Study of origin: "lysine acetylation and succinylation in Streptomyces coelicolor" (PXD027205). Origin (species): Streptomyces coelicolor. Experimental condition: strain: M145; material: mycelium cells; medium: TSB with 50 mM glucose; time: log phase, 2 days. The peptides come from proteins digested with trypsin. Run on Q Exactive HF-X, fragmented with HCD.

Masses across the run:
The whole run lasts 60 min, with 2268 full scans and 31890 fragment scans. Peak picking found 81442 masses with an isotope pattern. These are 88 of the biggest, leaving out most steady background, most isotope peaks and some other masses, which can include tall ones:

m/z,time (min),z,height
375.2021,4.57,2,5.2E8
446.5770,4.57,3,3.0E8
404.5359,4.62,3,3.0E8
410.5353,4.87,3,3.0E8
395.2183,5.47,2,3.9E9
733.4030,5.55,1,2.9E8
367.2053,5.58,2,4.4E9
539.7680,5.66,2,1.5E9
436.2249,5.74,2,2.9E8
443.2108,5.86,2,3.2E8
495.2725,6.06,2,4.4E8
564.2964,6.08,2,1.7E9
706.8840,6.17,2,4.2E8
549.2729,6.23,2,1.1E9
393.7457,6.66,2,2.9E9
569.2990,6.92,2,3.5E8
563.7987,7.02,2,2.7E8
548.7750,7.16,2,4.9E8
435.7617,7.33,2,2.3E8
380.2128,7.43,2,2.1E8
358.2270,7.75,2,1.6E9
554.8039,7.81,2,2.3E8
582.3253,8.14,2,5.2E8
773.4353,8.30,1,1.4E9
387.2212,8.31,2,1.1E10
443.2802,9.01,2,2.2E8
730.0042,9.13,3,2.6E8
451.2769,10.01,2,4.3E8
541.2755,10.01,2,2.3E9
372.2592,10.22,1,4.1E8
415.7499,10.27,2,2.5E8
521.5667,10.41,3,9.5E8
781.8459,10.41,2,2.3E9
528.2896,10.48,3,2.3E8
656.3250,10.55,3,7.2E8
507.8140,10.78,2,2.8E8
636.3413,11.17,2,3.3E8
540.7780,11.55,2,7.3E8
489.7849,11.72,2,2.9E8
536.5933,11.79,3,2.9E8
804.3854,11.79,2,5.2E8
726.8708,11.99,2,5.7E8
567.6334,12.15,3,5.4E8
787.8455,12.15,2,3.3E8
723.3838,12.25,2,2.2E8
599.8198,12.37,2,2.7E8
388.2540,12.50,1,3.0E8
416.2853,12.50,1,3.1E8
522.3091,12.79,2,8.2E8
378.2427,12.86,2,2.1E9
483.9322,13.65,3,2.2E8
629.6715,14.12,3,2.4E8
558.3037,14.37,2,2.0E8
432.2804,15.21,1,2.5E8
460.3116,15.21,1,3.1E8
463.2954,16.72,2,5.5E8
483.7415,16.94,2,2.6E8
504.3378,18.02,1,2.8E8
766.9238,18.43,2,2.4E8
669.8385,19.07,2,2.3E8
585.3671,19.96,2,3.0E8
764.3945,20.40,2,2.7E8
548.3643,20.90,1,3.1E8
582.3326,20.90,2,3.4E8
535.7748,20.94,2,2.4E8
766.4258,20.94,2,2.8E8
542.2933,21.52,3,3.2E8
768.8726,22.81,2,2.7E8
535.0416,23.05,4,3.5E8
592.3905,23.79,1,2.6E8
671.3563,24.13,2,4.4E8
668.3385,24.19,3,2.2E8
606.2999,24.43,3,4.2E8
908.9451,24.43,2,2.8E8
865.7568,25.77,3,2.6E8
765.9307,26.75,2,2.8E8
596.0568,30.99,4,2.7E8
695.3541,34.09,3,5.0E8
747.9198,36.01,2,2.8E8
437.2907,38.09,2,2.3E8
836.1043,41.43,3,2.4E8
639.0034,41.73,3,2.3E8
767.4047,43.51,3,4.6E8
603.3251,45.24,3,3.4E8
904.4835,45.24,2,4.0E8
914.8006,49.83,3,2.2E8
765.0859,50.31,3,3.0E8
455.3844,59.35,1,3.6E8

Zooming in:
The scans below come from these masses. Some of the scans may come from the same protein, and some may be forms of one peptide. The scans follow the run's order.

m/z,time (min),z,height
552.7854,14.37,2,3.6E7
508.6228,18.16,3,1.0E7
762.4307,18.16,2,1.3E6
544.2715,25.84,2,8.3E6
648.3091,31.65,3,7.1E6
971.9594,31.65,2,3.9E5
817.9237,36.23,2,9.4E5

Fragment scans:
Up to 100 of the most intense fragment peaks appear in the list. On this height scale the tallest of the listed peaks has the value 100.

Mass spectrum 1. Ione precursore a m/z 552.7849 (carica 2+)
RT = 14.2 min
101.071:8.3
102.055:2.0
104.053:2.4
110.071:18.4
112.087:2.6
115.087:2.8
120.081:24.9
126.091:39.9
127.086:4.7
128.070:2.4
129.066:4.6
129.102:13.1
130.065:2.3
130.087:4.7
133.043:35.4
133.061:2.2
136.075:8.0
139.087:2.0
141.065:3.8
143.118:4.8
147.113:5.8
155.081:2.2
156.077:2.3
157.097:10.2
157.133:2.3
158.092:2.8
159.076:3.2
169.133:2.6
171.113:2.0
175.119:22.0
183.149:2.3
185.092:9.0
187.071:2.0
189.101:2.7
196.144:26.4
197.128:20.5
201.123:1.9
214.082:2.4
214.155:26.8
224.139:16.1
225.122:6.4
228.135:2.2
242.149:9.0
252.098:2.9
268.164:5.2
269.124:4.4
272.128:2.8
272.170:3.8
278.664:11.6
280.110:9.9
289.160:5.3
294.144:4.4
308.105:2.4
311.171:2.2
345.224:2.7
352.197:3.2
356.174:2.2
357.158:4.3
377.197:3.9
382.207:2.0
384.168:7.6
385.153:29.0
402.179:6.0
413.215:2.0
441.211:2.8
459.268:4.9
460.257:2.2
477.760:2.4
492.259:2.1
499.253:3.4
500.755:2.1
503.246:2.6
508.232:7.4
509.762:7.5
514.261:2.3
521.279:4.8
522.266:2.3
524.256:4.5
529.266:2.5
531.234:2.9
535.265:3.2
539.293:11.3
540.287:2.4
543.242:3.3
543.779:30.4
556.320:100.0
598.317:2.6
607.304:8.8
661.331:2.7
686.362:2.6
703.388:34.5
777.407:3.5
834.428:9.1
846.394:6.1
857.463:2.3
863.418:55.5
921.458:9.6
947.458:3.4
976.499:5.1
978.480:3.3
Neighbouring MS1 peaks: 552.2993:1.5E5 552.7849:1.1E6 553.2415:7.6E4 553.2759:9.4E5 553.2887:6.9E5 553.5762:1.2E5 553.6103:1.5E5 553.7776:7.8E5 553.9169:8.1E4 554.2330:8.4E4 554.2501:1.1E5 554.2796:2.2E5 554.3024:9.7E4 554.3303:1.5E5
Interpreted peaks: 175.119 -> y1 +R, 289.160 -> y2 +N, 459.268 -> y3 +K(+42.01), 556.320 -> y4 +P, 278.664 -> y4++, 703.388 -> y5 +F, 352.197 -> y5++, 863.418 -> y6 +C(+57.02), 976.499 -> y7 +L, 242.149 -> b2 +QL, 402.179 -> b3 +C(+57.02), 158.092 -> y1-NH3, 539.293 -> y4-NH3, 686.362 -> y5-NH3, 846.394 -> y6-NH3, 224.139 -> b2-H2O, 225.122 -> b2-NH3, 384.168 -> b3-H2O, 385.153 -> b3-NH3, 531.234 -> b4-H2O, 101.071 -> a1, 214.155 -> a2, 543.779 -> precursor-H2O++, 268.164 -> internal-PK(+42.01), 280.110 -> internal-C(+57.02)F-CO, 308.105 -> internal-C(+57.02)F, 382.207 -> internal-PK(+42.01)N, 112.087 -> immonium R-NH3, 120.081 -> immonium F, 126.091 -> immonium K(ac)-NH3, 133.043 -> immonium C(cam), 143.118 -> immonium K(ac)
Top candidate: QLC(+57.02)FPK(+42.01)NR (prob. 0.99)
Source protein: Exonuclease (SCO6341, O86610)

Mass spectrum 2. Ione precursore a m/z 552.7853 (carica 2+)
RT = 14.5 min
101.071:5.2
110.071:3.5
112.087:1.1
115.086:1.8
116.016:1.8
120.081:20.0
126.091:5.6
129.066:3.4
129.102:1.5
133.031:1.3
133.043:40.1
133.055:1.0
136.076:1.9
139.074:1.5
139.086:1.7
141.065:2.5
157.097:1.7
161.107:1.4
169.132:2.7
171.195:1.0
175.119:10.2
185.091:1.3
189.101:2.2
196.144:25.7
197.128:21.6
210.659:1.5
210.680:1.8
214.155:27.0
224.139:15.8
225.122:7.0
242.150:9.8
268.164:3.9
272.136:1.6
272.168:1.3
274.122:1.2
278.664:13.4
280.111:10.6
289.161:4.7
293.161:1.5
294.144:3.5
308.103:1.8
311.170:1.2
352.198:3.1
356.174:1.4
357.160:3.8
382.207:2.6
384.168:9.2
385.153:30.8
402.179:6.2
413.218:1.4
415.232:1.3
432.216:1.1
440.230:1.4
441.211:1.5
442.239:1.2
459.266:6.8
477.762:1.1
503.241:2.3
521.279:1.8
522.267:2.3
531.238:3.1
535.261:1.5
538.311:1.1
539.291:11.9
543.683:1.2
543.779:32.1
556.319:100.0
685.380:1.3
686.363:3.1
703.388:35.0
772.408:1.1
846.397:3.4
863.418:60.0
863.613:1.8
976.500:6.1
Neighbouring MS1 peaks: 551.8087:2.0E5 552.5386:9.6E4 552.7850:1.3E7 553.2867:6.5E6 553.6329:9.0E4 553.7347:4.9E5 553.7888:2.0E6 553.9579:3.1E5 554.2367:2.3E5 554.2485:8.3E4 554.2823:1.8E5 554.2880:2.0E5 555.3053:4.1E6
The same precursor as scan 1 and at about the same time. The peaks in common include that scan's y2, y3, y4, y4++, y5, y5++, y6 and y7.
Interpreted peaks: 175.119 -> y1 +R, 289.161 -> y2 +N, 459.266 -> y3 +K(+42.01), 556.319 -> y4 +P, 278.664 -> y4++, 703.388 -> y5 +F, 352.198 -> y5++, 863.418 -> y6 +C(+57.02), 432.216 -> y6++, 976.500 -> y7 +L, 242.150 -> b2 +QL, 402.179 -> b3 +C(+57.02), 272.136 -> y2-NH3, 442.239 -> y3-NH3, 538.311 -> y4-H2O, 539.291 -> y4-NH3, 686.363 -> y5-NH3, 846.397 -> y6-NH3, 224.139 -> b2-H2O, 225.122 -> b2-NH3, 384.168 -> b3-H2O, 385.153 -> b3-NH3, 531.238 -> b4-H2O, 101.071 -> a1, 214.155 -> a2, 543.779 -> precursor-H2O++, 268.164 -> internal-PK(+42.01), 274.122 -> internal-LC(+57.02), 280.111 -> internal-C(+57.02)F-CO, 308.103 -> internal-C(+57.02)F, 382.207 -> internal-PK(+42.01)N, 415.232 -> internal-FPK(+42.01), 112.087 -> immonium R-NH3, 120.081 -> immonium F, 126.091 -> immonium K(ac)-NH3, 133.043 -> immonium C(cam)
Top candidate: QLC(+57.02)FPK(+42.01)NR (prob. 0.99)
Source protein: Exonuclease (SCO6341, O86610)

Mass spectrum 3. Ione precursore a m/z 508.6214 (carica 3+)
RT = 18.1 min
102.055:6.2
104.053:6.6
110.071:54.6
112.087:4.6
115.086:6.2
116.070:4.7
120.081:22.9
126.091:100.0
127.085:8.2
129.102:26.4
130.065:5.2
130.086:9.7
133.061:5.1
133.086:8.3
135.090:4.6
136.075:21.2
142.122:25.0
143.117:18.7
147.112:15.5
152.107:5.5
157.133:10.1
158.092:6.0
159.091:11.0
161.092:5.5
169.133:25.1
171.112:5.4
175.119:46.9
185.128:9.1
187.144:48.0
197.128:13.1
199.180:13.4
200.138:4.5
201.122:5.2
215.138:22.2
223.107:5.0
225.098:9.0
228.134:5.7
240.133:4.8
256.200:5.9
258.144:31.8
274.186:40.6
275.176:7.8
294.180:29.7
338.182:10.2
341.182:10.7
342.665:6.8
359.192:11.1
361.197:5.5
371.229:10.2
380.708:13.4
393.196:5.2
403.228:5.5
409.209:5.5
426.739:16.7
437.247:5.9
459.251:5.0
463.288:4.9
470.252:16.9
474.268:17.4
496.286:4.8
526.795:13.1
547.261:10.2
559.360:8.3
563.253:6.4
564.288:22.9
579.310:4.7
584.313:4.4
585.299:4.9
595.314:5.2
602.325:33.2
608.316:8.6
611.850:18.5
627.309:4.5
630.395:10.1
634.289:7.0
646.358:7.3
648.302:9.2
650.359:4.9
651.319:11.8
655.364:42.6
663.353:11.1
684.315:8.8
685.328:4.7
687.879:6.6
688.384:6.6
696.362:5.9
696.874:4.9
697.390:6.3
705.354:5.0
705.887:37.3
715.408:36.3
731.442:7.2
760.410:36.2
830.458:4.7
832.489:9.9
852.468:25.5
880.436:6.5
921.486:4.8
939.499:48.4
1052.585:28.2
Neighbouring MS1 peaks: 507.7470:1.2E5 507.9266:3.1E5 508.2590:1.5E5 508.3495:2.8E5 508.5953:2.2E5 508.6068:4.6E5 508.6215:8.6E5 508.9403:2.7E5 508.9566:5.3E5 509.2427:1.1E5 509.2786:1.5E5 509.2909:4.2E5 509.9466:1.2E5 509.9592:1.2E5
Interpreted peaks: 175.119 -> y1 +R, 274.186 -> y2 +V, 403.228 -> y3 +E, 474.268 -> y4 +A, 602.325 -> y5 +Q, 715.408 -> y6 +L, 852.468 -> y7 +H, 426.739 -> y7++, 939.499 -> y8 +S, 470.252 -> y8++, 1052.585 -> y9 +L, 526.795 -> y9++, 611.850 -> y10++ +K(+42.01), 655.364 -> y11++ +S, 437.247 -> y11+++, 705.887 -> y12++ +T, 215.138 -> b2 +IT, 158.092 -> y1-NH3, 584.313 -> y5-H2O, 585.299 -> y5-NH3, 921.486 -> y8-H2O, 646.358 -> y11-H2O++, 197.128 -> b2-H2O, 187.144 -> a2, 201.122 -> internal-LS, 225.098 -> internal-SH, 240.133 -> internal-SK(+42.01)-H2O, 258.144 -> internal-SK(+42.01), 338.182 -> internal-LSH, 341.182 -> internal-TSK(+42.01)-H2O, 359.192 -> internal-TSK(+42.01), 371.229 -> internal-SK(+42.01)L, 102.055 -> immonium E, 110.071 -> immonium H, 112.087 -> immonium R-NH3, 126.091 -> immonium K(ac)-NH3, 143.117 -> immonium K(ac)
Top candidate: ITSK(+42.01)LSHLQAEVR (prob. 0.99)
Source protein: Peptide chain release factor 2 (prfB, Q53915)

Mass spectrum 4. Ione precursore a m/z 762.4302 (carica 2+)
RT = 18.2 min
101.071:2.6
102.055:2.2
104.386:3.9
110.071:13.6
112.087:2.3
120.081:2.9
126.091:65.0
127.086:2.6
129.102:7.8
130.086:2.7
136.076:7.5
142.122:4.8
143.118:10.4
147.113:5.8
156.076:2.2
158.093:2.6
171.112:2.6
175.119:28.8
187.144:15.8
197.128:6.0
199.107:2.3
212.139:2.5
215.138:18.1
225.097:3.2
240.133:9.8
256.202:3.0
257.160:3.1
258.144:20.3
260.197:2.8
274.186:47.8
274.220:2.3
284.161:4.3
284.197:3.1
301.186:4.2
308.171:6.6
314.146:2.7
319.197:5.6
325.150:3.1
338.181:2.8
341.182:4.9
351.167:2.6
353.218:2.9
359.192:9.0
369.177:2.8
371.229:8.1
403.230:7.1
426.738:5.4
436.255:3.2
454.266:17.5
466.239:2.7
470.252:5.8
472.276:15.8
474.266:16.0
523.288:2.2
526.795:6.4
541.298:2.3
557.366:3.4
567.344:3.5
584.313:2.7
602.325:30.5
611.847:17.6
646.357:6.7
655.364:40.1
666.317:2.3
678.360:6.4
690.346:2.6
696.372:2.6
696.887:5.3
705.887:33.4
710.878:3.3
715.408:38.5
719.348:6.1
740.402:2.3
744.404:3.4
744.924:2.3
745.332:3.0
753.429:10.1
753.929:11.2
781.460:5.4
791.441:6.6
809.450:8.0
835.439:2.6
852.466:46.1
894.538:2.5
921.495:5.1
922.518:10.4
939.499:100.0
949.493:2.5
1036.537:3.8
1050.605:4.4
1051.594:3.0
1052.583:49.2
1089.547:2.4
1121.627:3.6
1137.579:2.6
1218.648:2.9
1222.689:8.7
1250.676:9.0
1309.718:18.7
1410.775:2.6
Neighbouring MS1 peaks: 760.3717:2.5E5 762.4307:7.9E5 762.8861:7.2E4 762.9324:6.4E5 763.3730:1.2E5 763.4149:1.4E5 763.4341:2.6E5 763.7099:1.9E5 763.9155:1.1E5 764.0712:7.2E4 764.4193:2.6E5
The same neutral mass as scan 3, at another charge and at about the same time. The peaks in common include that scan's y7++, y8, y8++, y9, y9++, y10++, y11++ and y12++.
Interpreted peaks: 175.119 -> y1 +R, 274.186 -> y2 +V, 403.230 -> y3 +E, 474.266 -> y4 +A, 602.325 -> y5 +Q, 715.408 -> y6 +L, 852.466 -> y7 +H, 426.738 -> y7++, 939.499 -> y8 +S, 470.252 -> y8++, 1052.583 -> y9 +L, 526.795 -> y9++, 1222.689 -> y10 +K(+42.01), 611.847 -> y10++, 1309.718 -> y11 +S, 655.364 -> y11++, 1410.775 -> y12 +T, 705.887 -> y12++, 215.138 -> b2 +IT, 472.276 -> b4 +SK(+42.01), 809.450 -> b7 +LSH, 1121.627 -> b10 +LQA, 1250.676 -> b11 +E, 158.093 -> y1-NH3, 257.160 -> y2-NH3, 584.313 -> y5-H2O, 835.439 -> y7-NH3, 921.495 -> y8-H2O, 646.357 -> y11-H2O++, 696.887 -> y12-H2O++, 197.128 -> b2-H2O, 284.161 -> b3-H2O, 454.266 -> b4-H2O, 567.344 -> b5-H2O, 791.441 -> b7-H2O, 187.144 -> a2, 781.460 -> a7, 753.429 -> precursor-H2O++, 225.097 -> internal-SH, 240.133 -> internal-SK(+42.01)-H2O, 256.202 -> internal-K(+42.01)L-CO, 258.144 -> internal-SK(+42.01), 284.197 -> internal-K(+42.01)L, 338.181 -> internal-LSH, 341.182 -> internal-TSK(+42.01)-H2O, 353.218 -> internal-SK(+42.01)L-H2O, 359.192 -> internal-TSK(+42.01), 371.229 -> internal-SK(+42.01)L, 466.239 -> internal-SHLQ, 101.071 -> immonium Q, 102.055 -> immonium E, 110.071 -> immonium H, 112.087 -> immonium R-NH3, 126.091 -> immonium K(ac)-NH3, 143.118 -> immonium K(ac), 753.929 -> precursor-H2O++ 13C
Top candidate: ITSK(+42.01)LSHLQAEVR (prob. 0.99)
Source protein: Peptide chain release factor 2 (prfB, Q53915)

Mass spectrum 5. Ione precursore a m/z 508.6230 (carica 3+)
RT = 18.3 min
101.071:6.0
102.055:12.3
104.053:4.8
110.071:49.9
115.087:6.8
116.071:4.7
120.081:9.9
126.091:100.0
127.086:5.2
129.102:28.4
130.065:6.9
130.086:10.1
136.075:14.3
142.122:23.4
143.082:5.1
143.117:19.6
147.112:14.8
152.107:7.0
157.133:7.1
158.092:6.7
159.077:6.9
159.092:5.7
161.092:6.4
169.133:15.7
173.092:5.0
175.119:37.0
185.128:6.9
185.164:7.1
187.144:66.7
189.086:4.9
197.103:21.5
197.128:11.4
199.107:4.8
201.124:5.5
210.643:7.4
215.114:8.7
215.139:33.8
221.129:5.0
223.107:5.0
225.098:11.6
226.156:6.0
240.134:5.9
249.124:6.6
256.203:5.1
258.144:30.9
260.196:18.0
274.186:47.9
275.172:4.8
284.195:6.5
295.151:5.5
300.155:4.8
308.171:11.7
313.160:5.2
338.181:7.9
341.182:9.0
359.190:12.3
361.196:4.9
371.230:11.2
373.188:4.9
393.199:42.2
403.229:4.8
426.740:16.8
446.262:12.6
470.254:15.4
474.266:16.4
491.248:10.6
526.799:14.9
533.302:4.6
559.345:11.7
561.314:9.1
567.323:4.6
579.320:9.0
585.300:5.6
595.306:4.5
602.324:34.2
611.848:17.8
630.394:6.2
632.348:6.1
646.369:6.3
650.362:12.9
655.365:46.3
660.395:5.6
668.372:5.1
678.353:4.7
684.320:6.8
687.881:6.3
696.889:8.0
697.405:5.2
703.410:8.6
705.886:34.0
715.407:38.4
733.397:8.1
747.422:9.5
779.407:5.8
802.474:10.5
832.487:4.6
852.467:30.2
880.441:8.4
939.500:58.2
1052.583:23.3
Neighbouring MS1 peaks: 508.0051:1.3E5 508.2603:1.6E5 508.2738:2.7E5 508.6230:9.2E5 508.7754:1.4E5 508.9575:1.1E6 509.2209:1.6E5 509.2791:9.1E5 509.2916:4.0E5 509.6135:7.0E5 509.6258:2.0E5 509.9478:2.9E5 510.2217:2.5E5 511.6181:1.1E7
Same neutral mass as scan 4, at another charge and at about the same time. Shared peaks include that scan's y7++, y8, y8++, y9, y9++, y10++, y11++ and y12++.
Interpreted peaks: 175.119 -> y1 +R, 274.186 -> y2 +V, 403.229 -> y3 +E, 474.266 -> y4 +A, 602.324 -> y5 +Q, 715.407 -> y6 +L, 852.467 -> y7 +H, 426.740 -> y7++, 939.500 -> y8 +S, 470.254 -> y8++, 1052.583 -> y9 +L, 526.799 -> y9++, 611.848 -> y10++ +K(+42.01), 655.365 -> y11++ +S, 705.886 -> y12++ +T, 215.139 -> b2 +IT, 561.314 -> b10++, 158.092 -> y1-NH3, 585.300 -> y5-NH3, 697.405 -> y6-H2O, 696.889 -> y12-H2O++, 197.128 -> b2-H2O, 187.144 -> a2, 161.092 -> internal-TS-CO, 189.086 -> internal-TS, 197.103 -> internal-SH-CO, 201.124 -> internal-LS, 225.098 -> internal-SH, 240.134 -> internal-SK(+42.01)-H2O, 256.203 -> internal-K(+42.01)L-CO, 258.144 -> internal-SK(+42.01), 284.195 -> internal-K(+42.01)L, 300.155 -> internal-AEV, 338.181 -> internal-LSH, 341.182 -> internal-TSK(+42.01)-H2O, 359.190 -> internal-TSK(+42.01), 371.230 -> internal-SK(+42.01)L, 101.071 -> immonium Q, 102.055 -> immonium E, 110.071 -> immonium H, 126.091 -> immonium K(ac)-NH3, 143.117 -> immonium K(ac)
Top candidate: ITSK(+42.01)LSHLQAEVR (prob. 0.99)
Source protein: Peptide chain release factor 2 (prfB, Q53915)

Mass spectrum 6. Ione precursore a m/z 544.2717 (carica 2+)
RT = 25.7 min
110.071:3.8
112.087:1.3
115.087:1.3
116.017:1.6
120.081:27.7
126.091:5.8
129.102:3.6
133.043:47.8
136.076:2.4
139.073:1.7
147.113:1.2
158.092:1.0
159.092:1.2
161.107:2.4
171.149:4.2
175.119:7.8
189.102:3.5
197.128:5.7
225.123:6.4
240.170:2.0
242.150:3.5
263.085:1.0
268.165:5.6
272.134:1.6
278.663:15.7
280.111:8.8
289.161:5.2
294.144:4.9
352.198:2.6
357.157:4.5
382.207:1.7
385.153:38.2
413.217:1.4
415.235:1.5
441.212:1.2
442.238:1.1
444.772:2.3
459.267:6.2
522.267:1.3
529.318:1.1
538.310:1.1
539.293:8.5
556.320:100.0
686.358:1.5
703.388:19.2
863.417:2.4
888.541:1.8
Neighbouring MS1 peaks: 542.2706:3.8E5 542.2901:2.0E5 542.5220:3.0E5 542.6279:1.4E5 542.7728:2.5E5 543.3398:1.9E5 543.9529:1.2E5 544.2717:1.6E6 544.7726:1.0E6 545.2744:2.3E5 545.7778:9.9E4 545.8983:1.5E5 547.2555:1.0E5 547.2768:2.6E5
Compared with scan 1, this peptide measures about 17.03 Da lighter. Shared peaks include scan 1's y1, y2, y3, y4, y4++, y5, y5++ and y6. Shifted by that mass: that scan's b2 to 225.123, b3 to 385.153.
Interpreted peaks: 175.119 -> y1 +R, 289.161 -> y2 +N, 459.267 -> y3 +K(+42.01), 556.320 -> y4 +P, 278.663 -> y4++, 703.388 -> y5 +F, 352.198 -> y5++, 863.417 -> y6 +C(+57.02), 225.123 -> b2 +(-17.03)-QL, 385.153 -> b3 +C(+57.02), 158.092 -> y1-NH3, 272.134 -> y2-NH3, 442.238 -> y3-NH3, 538.310 -> y4-H2O, 539.293 -> y4-NH3, 686.358 -> y5-NH3, 197.128 -> a2, 357.157 -> a3, 240.170 -> internal-PK(+42.01)-CO, 268.165 -> internal-PK(+42.01), 382.207 -> internal-PK(+42.01)N, 415.235 -> internal-FPK(+42.01), 112.087 -> immonium R-NH3, 120.081 -> immonium F, 126.091 -> immonium K(ac)-NH3, 133.043 -> immonium C(cam)
Top candidate: (-17.03)-QLC(+57.02)FPK(+42.01)NR (prob. 0.99)
Source protein: Exonuclease (SCO6341, O86610)

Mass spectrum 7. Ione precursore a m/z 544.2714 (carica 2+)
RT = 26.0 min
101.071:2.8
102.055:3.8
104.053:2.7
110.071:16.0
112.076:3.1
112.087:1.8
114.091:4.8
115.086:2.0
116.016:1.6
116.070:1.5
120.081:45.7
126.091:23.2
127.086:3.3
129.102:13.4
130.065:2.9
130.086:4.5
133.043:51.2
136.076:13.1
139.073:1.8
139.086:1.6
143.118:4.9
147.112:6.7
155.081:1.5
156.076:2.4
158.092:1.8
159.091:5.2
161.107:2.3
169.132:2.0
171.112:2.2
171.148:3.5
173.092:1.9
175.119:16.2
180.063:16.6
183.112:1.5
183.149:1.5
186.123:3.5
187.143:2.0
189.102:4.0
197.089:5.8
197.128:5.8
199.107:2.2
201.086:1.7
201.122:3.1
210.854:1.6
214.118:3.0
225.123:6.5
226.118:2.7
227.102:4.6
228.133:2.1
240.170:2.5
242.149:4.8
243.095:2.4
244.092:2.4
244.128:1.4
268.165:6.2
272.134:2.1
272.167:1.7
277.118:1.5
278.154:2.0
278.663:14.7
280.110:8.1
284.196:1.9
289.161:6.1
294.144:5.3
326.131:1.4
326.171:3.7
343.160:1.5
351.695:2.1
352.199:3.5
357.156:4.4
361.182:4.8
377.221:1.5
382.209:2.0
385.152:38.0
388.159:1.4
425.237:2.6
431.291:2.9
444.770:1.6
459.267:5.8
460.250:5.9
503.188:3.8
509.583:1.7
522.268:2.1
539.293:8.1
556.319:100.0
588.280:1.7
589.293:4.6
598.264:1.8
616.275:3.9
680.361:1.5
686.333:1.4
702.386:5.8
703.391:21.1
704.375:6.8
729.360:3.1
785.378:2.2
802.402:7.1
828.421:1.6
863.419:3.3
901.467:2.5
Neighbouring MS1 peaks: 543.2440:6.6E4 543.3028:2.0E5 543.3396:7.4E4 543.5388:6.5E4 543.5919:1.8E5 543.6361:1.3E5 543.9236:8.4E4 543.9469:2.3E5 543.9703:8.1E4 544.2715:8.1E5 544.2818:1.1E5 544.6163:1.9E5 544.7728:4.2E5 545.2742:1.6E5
Same precursor as scan 6 and at about the same time. Recurring here: that scan's y1, y2, y3, y4, y4++, y5, y5++ and y6.
Interpreted peaks: 175.119 -> y1 +R, 289.161 -> y2 +N, 459.267 -> y3 +K(+42.01), 556.319 -> y4 +P, 278.663 -> y4++, 703.391 -> y5 +F, 352.199 -> y5++, 863.419 -> y6 +C(+57.02), 225.123 -> b2 +(-17.03)-QL, 385.152 -> b3 +C(+57.02), 158.092 -> y1-NH3, 272.134 -> y2-NH3, 539.293 -> y4-NH3, 197.128 -> a2, 357.156 -> a3, 240.170 -> internal-PK(+42.01)-CO, 268.165 -> internal-PK(+42.01), 382.209 -> internal-PK(+42.01)N, 101.071 -> immonium Q, 112.087 -> immonium R-NH3, 120.081 -> immonium F, 126.091 -> immonium K(ac)-NH3, 133.043 -> immonium C(cam), 143.118 -> immonium K(ac)
Top candidate: (-17.03)-QLC(+57.02)FPK(+42.01)NR (prob. 0.99)
Source protein: Exonuclease (SCO6341, O86610)

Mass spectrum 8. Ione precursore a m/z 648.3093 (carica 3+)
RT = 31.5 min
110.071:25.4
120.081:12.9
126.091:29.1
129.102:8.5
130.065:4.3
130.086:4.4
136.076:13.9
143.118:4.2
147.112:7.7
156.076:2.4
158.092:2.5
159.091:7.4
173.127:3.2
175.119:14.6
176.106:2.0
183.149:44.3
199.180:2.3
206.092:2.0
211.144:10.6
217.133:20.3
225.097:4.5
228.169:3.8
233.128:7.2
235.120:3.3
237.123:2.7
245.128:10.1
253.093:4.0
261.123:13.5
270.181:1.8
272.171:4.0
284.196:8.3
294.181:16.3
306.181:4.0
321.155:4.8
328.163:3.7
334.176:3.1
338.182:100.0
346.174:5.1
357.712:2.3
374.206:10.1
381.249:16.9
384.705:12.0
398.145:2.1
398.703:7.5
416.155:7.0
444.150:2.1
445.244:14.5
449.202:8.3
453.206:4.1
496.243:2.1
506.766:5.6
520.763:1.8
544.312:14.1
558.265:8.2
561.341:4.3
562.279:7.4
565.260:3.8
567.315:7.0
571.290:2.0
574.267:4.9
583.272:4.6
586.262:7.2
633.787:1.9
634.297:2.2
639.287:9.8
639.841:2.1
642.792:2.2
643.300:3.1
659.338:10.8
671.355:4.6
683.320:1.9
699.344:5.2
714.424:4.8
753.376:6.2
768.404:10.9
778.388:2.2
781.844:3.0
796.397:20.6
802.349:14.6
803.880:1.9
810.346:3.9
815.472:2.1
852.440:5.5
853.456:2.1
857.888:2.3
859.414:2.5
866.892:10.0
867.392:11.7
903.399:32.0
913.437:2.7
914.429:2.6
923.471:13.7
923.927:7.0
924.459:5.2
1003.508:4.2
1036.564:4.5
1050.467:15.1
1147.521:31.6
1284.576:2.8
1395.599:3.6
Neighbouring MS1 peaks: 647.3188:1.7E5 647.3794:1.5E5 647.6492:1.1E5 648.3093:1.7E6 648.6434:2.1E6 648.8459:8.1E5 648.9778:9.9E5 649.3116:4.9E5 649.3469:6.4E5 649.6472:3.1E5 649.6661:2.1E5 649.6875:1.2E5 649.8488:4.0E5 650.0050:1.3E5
Interpreted peaks: 175.119 -> y1 +R, 338.182 -> y2 +Y, 453.206 -> y3 +D, 639.287 -> y4 +W, 802.349 -> y5 +Y, 903.399 -> y6 +T, 1050.467 -> y7 +F, 1147.521 -> y8 +P, 574.267 -> y8++, 1284.576 -> y9 +H, 642.792 -> y9++, 781.844 -> y11++ +YD, 866.892 -> y12++ +K(+42.01), 211.144 -> b2 +PL, 381.249 -> b3 +K(+42.01), 544.312 -> b4 +Y, 659.338 -> b5 +D, 796.397 -> b6 +H, 398.703 -> b6++, 520.763 -> b8++ +PF, 571.290 -> b9++ +T, 158.092 -> y1-NH3, 321.155 -> y2-NH3, 565.260 -> y8-H2O++, 633.787 -> y9-H2O++, 857.888 -> y12-H2O++, 914.429 -> y13-H2O++, 778.388 -> b6-H2O, 562.279 -> b9-H2O++, 183.149 -> a2, 768.404 -> a6, 217.133 -> internal-PF-CO, 225.097 -> internal-DH-CO, 235.120 -> internal-HP, 245.128 -> internal-PF, 253.093 -> internal-DH, 284.196 -> internal-LK(+42.01), 306.181 -> internal-K(+42.01)Y-CO, 328.163 -> internal-PFT-H2O, 334.176 -> internal-K(+42.01)Y, 346.174 -> internal-PFT, 416.155 -> internal-YDH, 449.202 -> internal-K(+42.01)YD, 586.262 -> internal-K(+42.01)YDH, 810.346 -> internal-PFTYWD, 110.071 -> immonium H, 120.081 -> immonium F, 126.091 -> immonium K(ac)-NH3, 136.076 -> immonium Y, 143.118 -> immonium K(ac), 159.091 -> immonium W, 643.300 -> y9++ 13C, 867.392 -> y12++ 13C
Top candidate: PLK(+42.01)YDHPFTYWDYR (prob. 0.99)
Source protein: Exonuclease (SCO6341, O86610)

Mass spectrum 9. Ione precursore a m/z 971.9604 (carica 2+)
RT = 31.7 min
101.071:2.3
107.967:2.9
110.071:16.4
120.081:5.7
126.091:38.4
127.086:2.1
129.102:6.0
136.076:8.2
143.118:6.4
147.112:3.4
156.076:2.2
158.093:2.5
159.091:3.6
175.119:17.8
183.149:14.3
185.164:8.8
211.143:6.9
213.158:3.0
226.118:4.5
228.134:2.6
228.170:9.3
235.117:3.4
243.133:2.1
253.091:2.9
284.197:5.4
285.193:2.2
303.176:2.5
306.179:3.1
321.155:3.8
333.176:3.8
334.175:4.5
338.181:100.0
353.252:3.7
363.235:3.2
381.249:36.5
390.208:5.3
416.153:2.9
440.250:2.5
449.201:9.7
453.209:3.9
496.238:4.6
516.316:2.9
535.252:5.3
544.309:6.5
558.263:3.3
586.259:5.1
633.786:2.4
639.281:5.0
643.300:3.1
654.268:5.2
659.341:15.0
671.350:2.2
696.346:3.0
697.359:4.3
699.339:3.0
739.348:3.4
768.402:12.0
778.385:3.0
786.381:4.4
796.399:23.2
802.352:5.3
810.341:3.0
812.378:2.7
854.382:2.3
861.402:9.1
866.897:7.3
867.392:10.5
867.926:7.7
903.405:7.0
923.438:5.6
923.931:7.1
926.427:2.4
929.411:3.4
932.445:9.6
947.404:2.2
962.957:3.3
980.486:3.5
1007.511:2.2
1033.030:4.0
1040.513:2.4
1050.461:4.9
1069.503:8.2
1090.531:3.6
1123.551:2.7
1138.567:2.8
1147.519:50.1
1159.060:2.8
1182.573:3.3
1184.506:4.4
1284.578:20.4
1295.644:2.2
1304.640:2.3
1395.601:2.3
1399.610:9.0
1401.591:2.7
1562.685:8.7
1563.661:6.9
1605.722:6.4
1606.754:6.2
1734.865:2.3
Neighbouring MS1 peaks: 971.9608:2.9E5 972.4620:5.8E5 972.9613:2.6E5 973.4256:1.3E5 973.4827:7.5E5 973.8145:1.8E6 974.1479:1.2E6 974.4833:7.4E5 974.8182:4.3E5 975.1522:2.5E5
Same neutral mass as scan 8, in a different charge state and at about the same time. The peaks in common include that scan's y3, y4, y5, y6, y7, y8, y9 and y12++.
Interpreted peaks: 175.119 -> y1 +R, 338.181 -> y2 +Y, 453.209 -> y3 +D, 639.281 -> y4 +W, 802.352 -> y5 +Y, 903.405 -> y6 +T, 1050.461 -> y7 +F, 1147.519 -> y8 +P, 1284.578 -> y9 +H, 1399.610 -> y10 +D, 1562.685 -> y11 +Y, 866.897 -> y12++ +K(+42.01), 923.438 -> y13++ +L, 211.143 -> b2 +PL, 381.249 -> b3 +K(+42.01), 544.309 -> b4 +Y, 659.341 -> b5 +D, 796.399 -> b6 +H, 1040.513 -> b8 +PF, 1304.640 -> b10 +TY, 1605.722 -> b12 +WD, 158.093 -> y1-NH3, 321.155 -> y2-NH3, 633.786 -> y9-H2O++, 363.235 -> b3-H2O, 778.385 -> b6-H2O, 1123.551 -> b9-H2O, 183.149 -> a2, 353.252 -> a3, 516.316 -> a4, 768.402 -> a6, 962.957 -> precursor-H2O++, 235.117 -> internal-HP, 253.091 -> internal-DH, 284.197 -> internal-LK(+42.01), 306.179 -> internal-K(+42.01)Y-CO, 334.175 -> internal-K(+42.01)Y, 416.153 -> internal-YDH, 449.201 -> internal-K(+42.01)YD, 586.259 -> internal-K(+42.01)YDH, 810.341 -> internal-PFTYWD, 110.071 -> immonium H, 120.081 -> immonium F, 126.091 -> immonium K(ac)-NH3, 136.076 -> immonium Y, 143.118 -> immonium K(ac), 159.091 -> immonium W, 867.392 -> y12++ 13C
Top candidate: PLK(+42.01)YDHPFTYWDYR (prob. 0.99)
Source protein: Exonuclease (SCO6341, O86610)

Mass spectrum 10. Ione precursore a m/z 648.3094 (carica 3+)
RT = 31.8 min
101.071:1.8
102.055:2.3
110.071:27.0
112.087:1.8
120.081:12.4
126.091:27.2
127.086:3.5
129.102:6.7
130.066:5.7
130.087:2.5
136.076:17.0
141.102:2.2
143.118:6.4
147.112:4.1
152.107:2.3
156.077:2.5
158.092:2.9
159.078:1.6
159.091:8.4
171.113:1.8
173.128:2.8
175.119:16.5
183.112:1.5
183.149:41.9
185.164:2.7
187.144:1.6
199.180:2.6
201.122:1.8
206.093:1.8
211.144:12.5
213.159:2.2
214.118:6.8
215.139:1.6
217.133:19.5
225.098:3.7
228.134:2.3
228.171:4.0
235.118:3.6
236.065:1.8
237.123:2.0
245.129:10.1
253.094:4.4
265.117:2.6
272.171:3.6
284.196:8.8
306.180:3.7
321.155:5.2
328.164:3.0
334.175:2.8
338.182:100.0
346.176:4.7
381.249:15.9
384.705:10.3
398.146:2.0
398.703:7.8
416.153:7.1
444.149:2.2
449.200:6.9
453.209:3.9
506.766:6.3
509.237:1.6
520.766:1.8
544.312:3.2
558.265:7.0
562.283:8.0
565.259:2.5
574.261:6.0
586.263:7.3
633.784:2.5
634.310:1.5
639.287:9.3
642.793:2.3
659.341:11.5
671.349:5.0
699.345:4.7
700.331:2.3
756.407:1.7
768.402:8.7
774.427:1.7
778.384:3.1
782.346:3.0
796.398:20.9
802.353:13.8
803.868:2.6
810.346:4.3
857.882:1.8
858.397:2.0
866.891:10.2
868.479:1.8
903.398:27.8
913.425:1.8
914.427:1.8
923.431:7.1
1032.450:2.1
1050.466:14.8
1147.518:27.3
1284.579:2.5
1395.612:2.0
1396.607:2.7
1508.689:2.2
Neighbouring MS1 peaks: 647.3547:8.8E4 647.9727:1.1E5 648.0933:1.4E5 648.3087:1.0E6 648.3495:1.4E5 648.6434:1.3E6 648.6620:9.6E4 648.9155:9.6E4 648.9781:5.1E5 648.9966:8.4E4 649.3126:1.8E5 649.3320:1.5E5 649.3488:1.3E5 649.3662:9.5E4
The same neutral mass as scan 9, in a different charge state and at about the same time. Recurring here: that scan's y4, y5, y6, y7, y8, y9, y12++ and y13++.
Interpreted peaks: 175.119 -> y1 +R, 338.182 -> y2 +Y, 453.209 -> y3 +D, 639.287 -> y4 +W, 802.353 -> y5 +Y, 903.398 -> y6 +T, 1050.466 -> y7 +F, 1147.518 -> y8 +P, 574.261 -> y8++, 1284.579 -> y9 +H, 642.793 -> y9++, 866.891 -> y12++ +K(+42.01)YD, 923.431 -> y13++ +L, 211.144 -> b2 +PL, 381.249 -> b3 +K(+42.01), 544.312 -> b4 +Y, 659.341 -> b5 +D, 796.398 -> b6 +H, 398.703 -> b6++, 520.766 -> b8++ +PF, 158.092 -> y1-NH3, 321.155 -> y2-NH3, 1032.450 -> y7-H2O, 565.259 -> y8-H2O++, 633.784 -> y9-H2O++, 857.882 -> y12-H2O++, 914.427 -> y13-H2O++, 778.384 -> b6-H2O, 562.283 -> b9-H2O++, 183.149 -> a2, 768.402 -> a6, 217.133 -> internal-PF-CO, 225.098 -> internal-DH-CO, 235.118 -> internal-HP, 237.123 -> internal-TY-CO, 245.129 -> internal-PF, 253.094 -> internal-DH, 265.117 -> internal-TY, 284.196 -> internal-LK(+42.01), 306.180 -> internal-K(+42.01)Y-CO, 328.164 -> internal-PFT-H2O, 334.175 -> internal-K(+42.01)Y, 346.176 -> internal-PFT, 416.153 -> internal-YDH, 449.200 -> internal-K(+42.01)YD, 509.237 -> internal-PFTY, 586.263 -> internal-K(+42.01)YDH, 810.346 -> internal-PFTYWD, 110.071 -> immonium H, 112.087 -> immonium R-NH3, 120.081 -> immonium F, 126.091 -> immonium K(ac)-NH3, 136.076 -> immonium Y, 143.118 -> immonium K(ac), 159.091 -> immonium W
Top candidate: PLK(+42.01)YDHPFTYWDYR (prob. 0.99)
Source protein: Exonuclease (SCO6341, O86610)

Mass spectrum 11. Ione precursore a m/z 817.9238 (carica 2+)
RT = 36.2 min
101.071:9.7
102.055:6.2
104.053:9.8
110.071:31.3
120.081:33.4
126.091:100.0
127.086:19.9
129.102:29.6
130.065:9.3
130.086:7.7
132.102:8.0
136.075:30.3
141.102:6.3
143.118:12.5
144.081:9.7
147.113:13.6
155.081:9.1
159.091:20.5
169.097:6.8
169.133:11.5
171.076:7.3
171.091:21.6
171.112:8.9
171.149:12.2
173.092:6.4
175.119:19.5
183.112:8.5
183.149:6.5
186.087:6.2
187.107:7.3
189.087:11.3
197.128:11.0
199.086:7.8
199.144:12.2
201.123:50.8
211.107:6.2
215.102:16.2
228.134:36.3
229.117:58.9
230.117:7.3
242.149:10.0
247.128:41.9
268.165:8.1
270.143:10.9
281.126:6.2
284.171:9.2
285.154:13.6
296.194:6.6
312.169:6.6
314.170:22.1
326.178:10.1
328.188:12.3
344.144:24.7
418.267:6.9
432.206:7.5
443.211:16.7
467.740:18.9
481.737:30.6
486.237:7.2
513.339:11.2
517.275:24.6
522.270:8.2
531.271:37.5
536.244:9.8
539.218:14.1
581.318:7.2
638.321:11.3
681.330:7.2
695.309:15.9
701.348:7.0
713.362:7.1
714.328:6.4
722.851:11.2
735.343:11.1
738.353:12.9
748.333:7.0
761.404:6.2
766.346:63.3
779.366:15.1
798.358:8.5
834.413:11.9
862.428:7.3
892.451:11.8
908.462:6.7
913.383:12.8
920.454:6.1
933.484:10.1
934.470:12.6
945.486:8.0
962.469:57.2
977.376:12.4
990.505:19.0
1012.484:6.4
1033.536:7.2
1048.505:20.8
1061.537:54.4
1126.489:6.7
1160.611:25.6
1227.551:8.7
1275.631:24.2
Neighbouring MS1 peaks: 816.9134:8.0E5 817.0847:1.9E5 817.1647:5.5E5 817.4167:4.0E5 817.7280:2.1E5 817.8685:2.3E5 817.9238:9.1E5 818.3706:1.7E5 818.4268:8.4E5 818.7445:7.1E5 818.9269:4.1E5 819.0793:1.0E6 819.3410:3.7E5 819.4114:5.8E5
Interpreted peaks: 132.102 -> y1 +L, 247.128 -> y2 +D, 228.134 -> b2 +GK(+42.01), 285.154 -> b3 +G, 695.309 -> b7, 766.346 -> b8 +A, 432.206 -> b9++ +P, 962.469 -> b10 +V, 481.737 -> b10++, 1061.537 -> b11 +V, 531.271 -> b11++, 1160.611 -> b12 +V, 1275.631 -> b13 +D, 638.321 -> b13++, 229.117 -> y2-H2O, 211.107 -> b2-NH3, 748.333 -> b8-H2O, 522.270 -> b11-H2O++, 738.353 -> a8, 934.470 -> a10, 1033.536 -> a11, 268.165 -> internal-APV, 296.194 -> internal-PVV, 314.170 -> internal-VVD, 328.188 -> internal-VDL, 344.144 -> internal-DLD, 443.211 -> internal-VDLD, 110.071 -> immonium H, 126.091 -> immonium K(ac)-NH3, 143.118 -> immonium K(ac)
Top candidate: GK(+42.01)GASDHAPVVVDLDL (prob. 0.99)
Source protein: Exonuclease (SCO6341, O86610)

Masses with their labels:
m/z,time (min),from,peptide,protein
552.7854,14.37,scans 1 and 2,QLC(+57.02)FPK(+42.01)NR,Exonuclease (O86610)
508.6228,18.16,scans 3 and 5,ITSK(+42.01)LSHLQAEVR,prfB
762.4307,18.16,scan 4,ITSK(+42.01)LSHLQAEVR,prfB
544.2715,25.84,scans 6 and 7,(-17.03)-QLC(+57.02)FPK(+42.01)NR,Exonuclease (O86610)
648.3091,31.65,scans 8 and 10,PLK(+42.01)YDHPFTYWDYR,Exonuclease (O86610)
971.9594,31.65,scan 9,PLK(+42.01)YDHPFTYWDYR,Exonuclease (O86610)
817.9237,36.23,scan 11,GK(+42.01)GASDHAPVVVDLDL,Exonuclease (O86610)

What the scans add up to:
- Scans 1, 2, 6, 7, 8, 9, 10 and 11: 3 peptides of Exonuclease (SCO6341, O86610). These scans cover residues 194-215 and 244-259 of its 259 residues.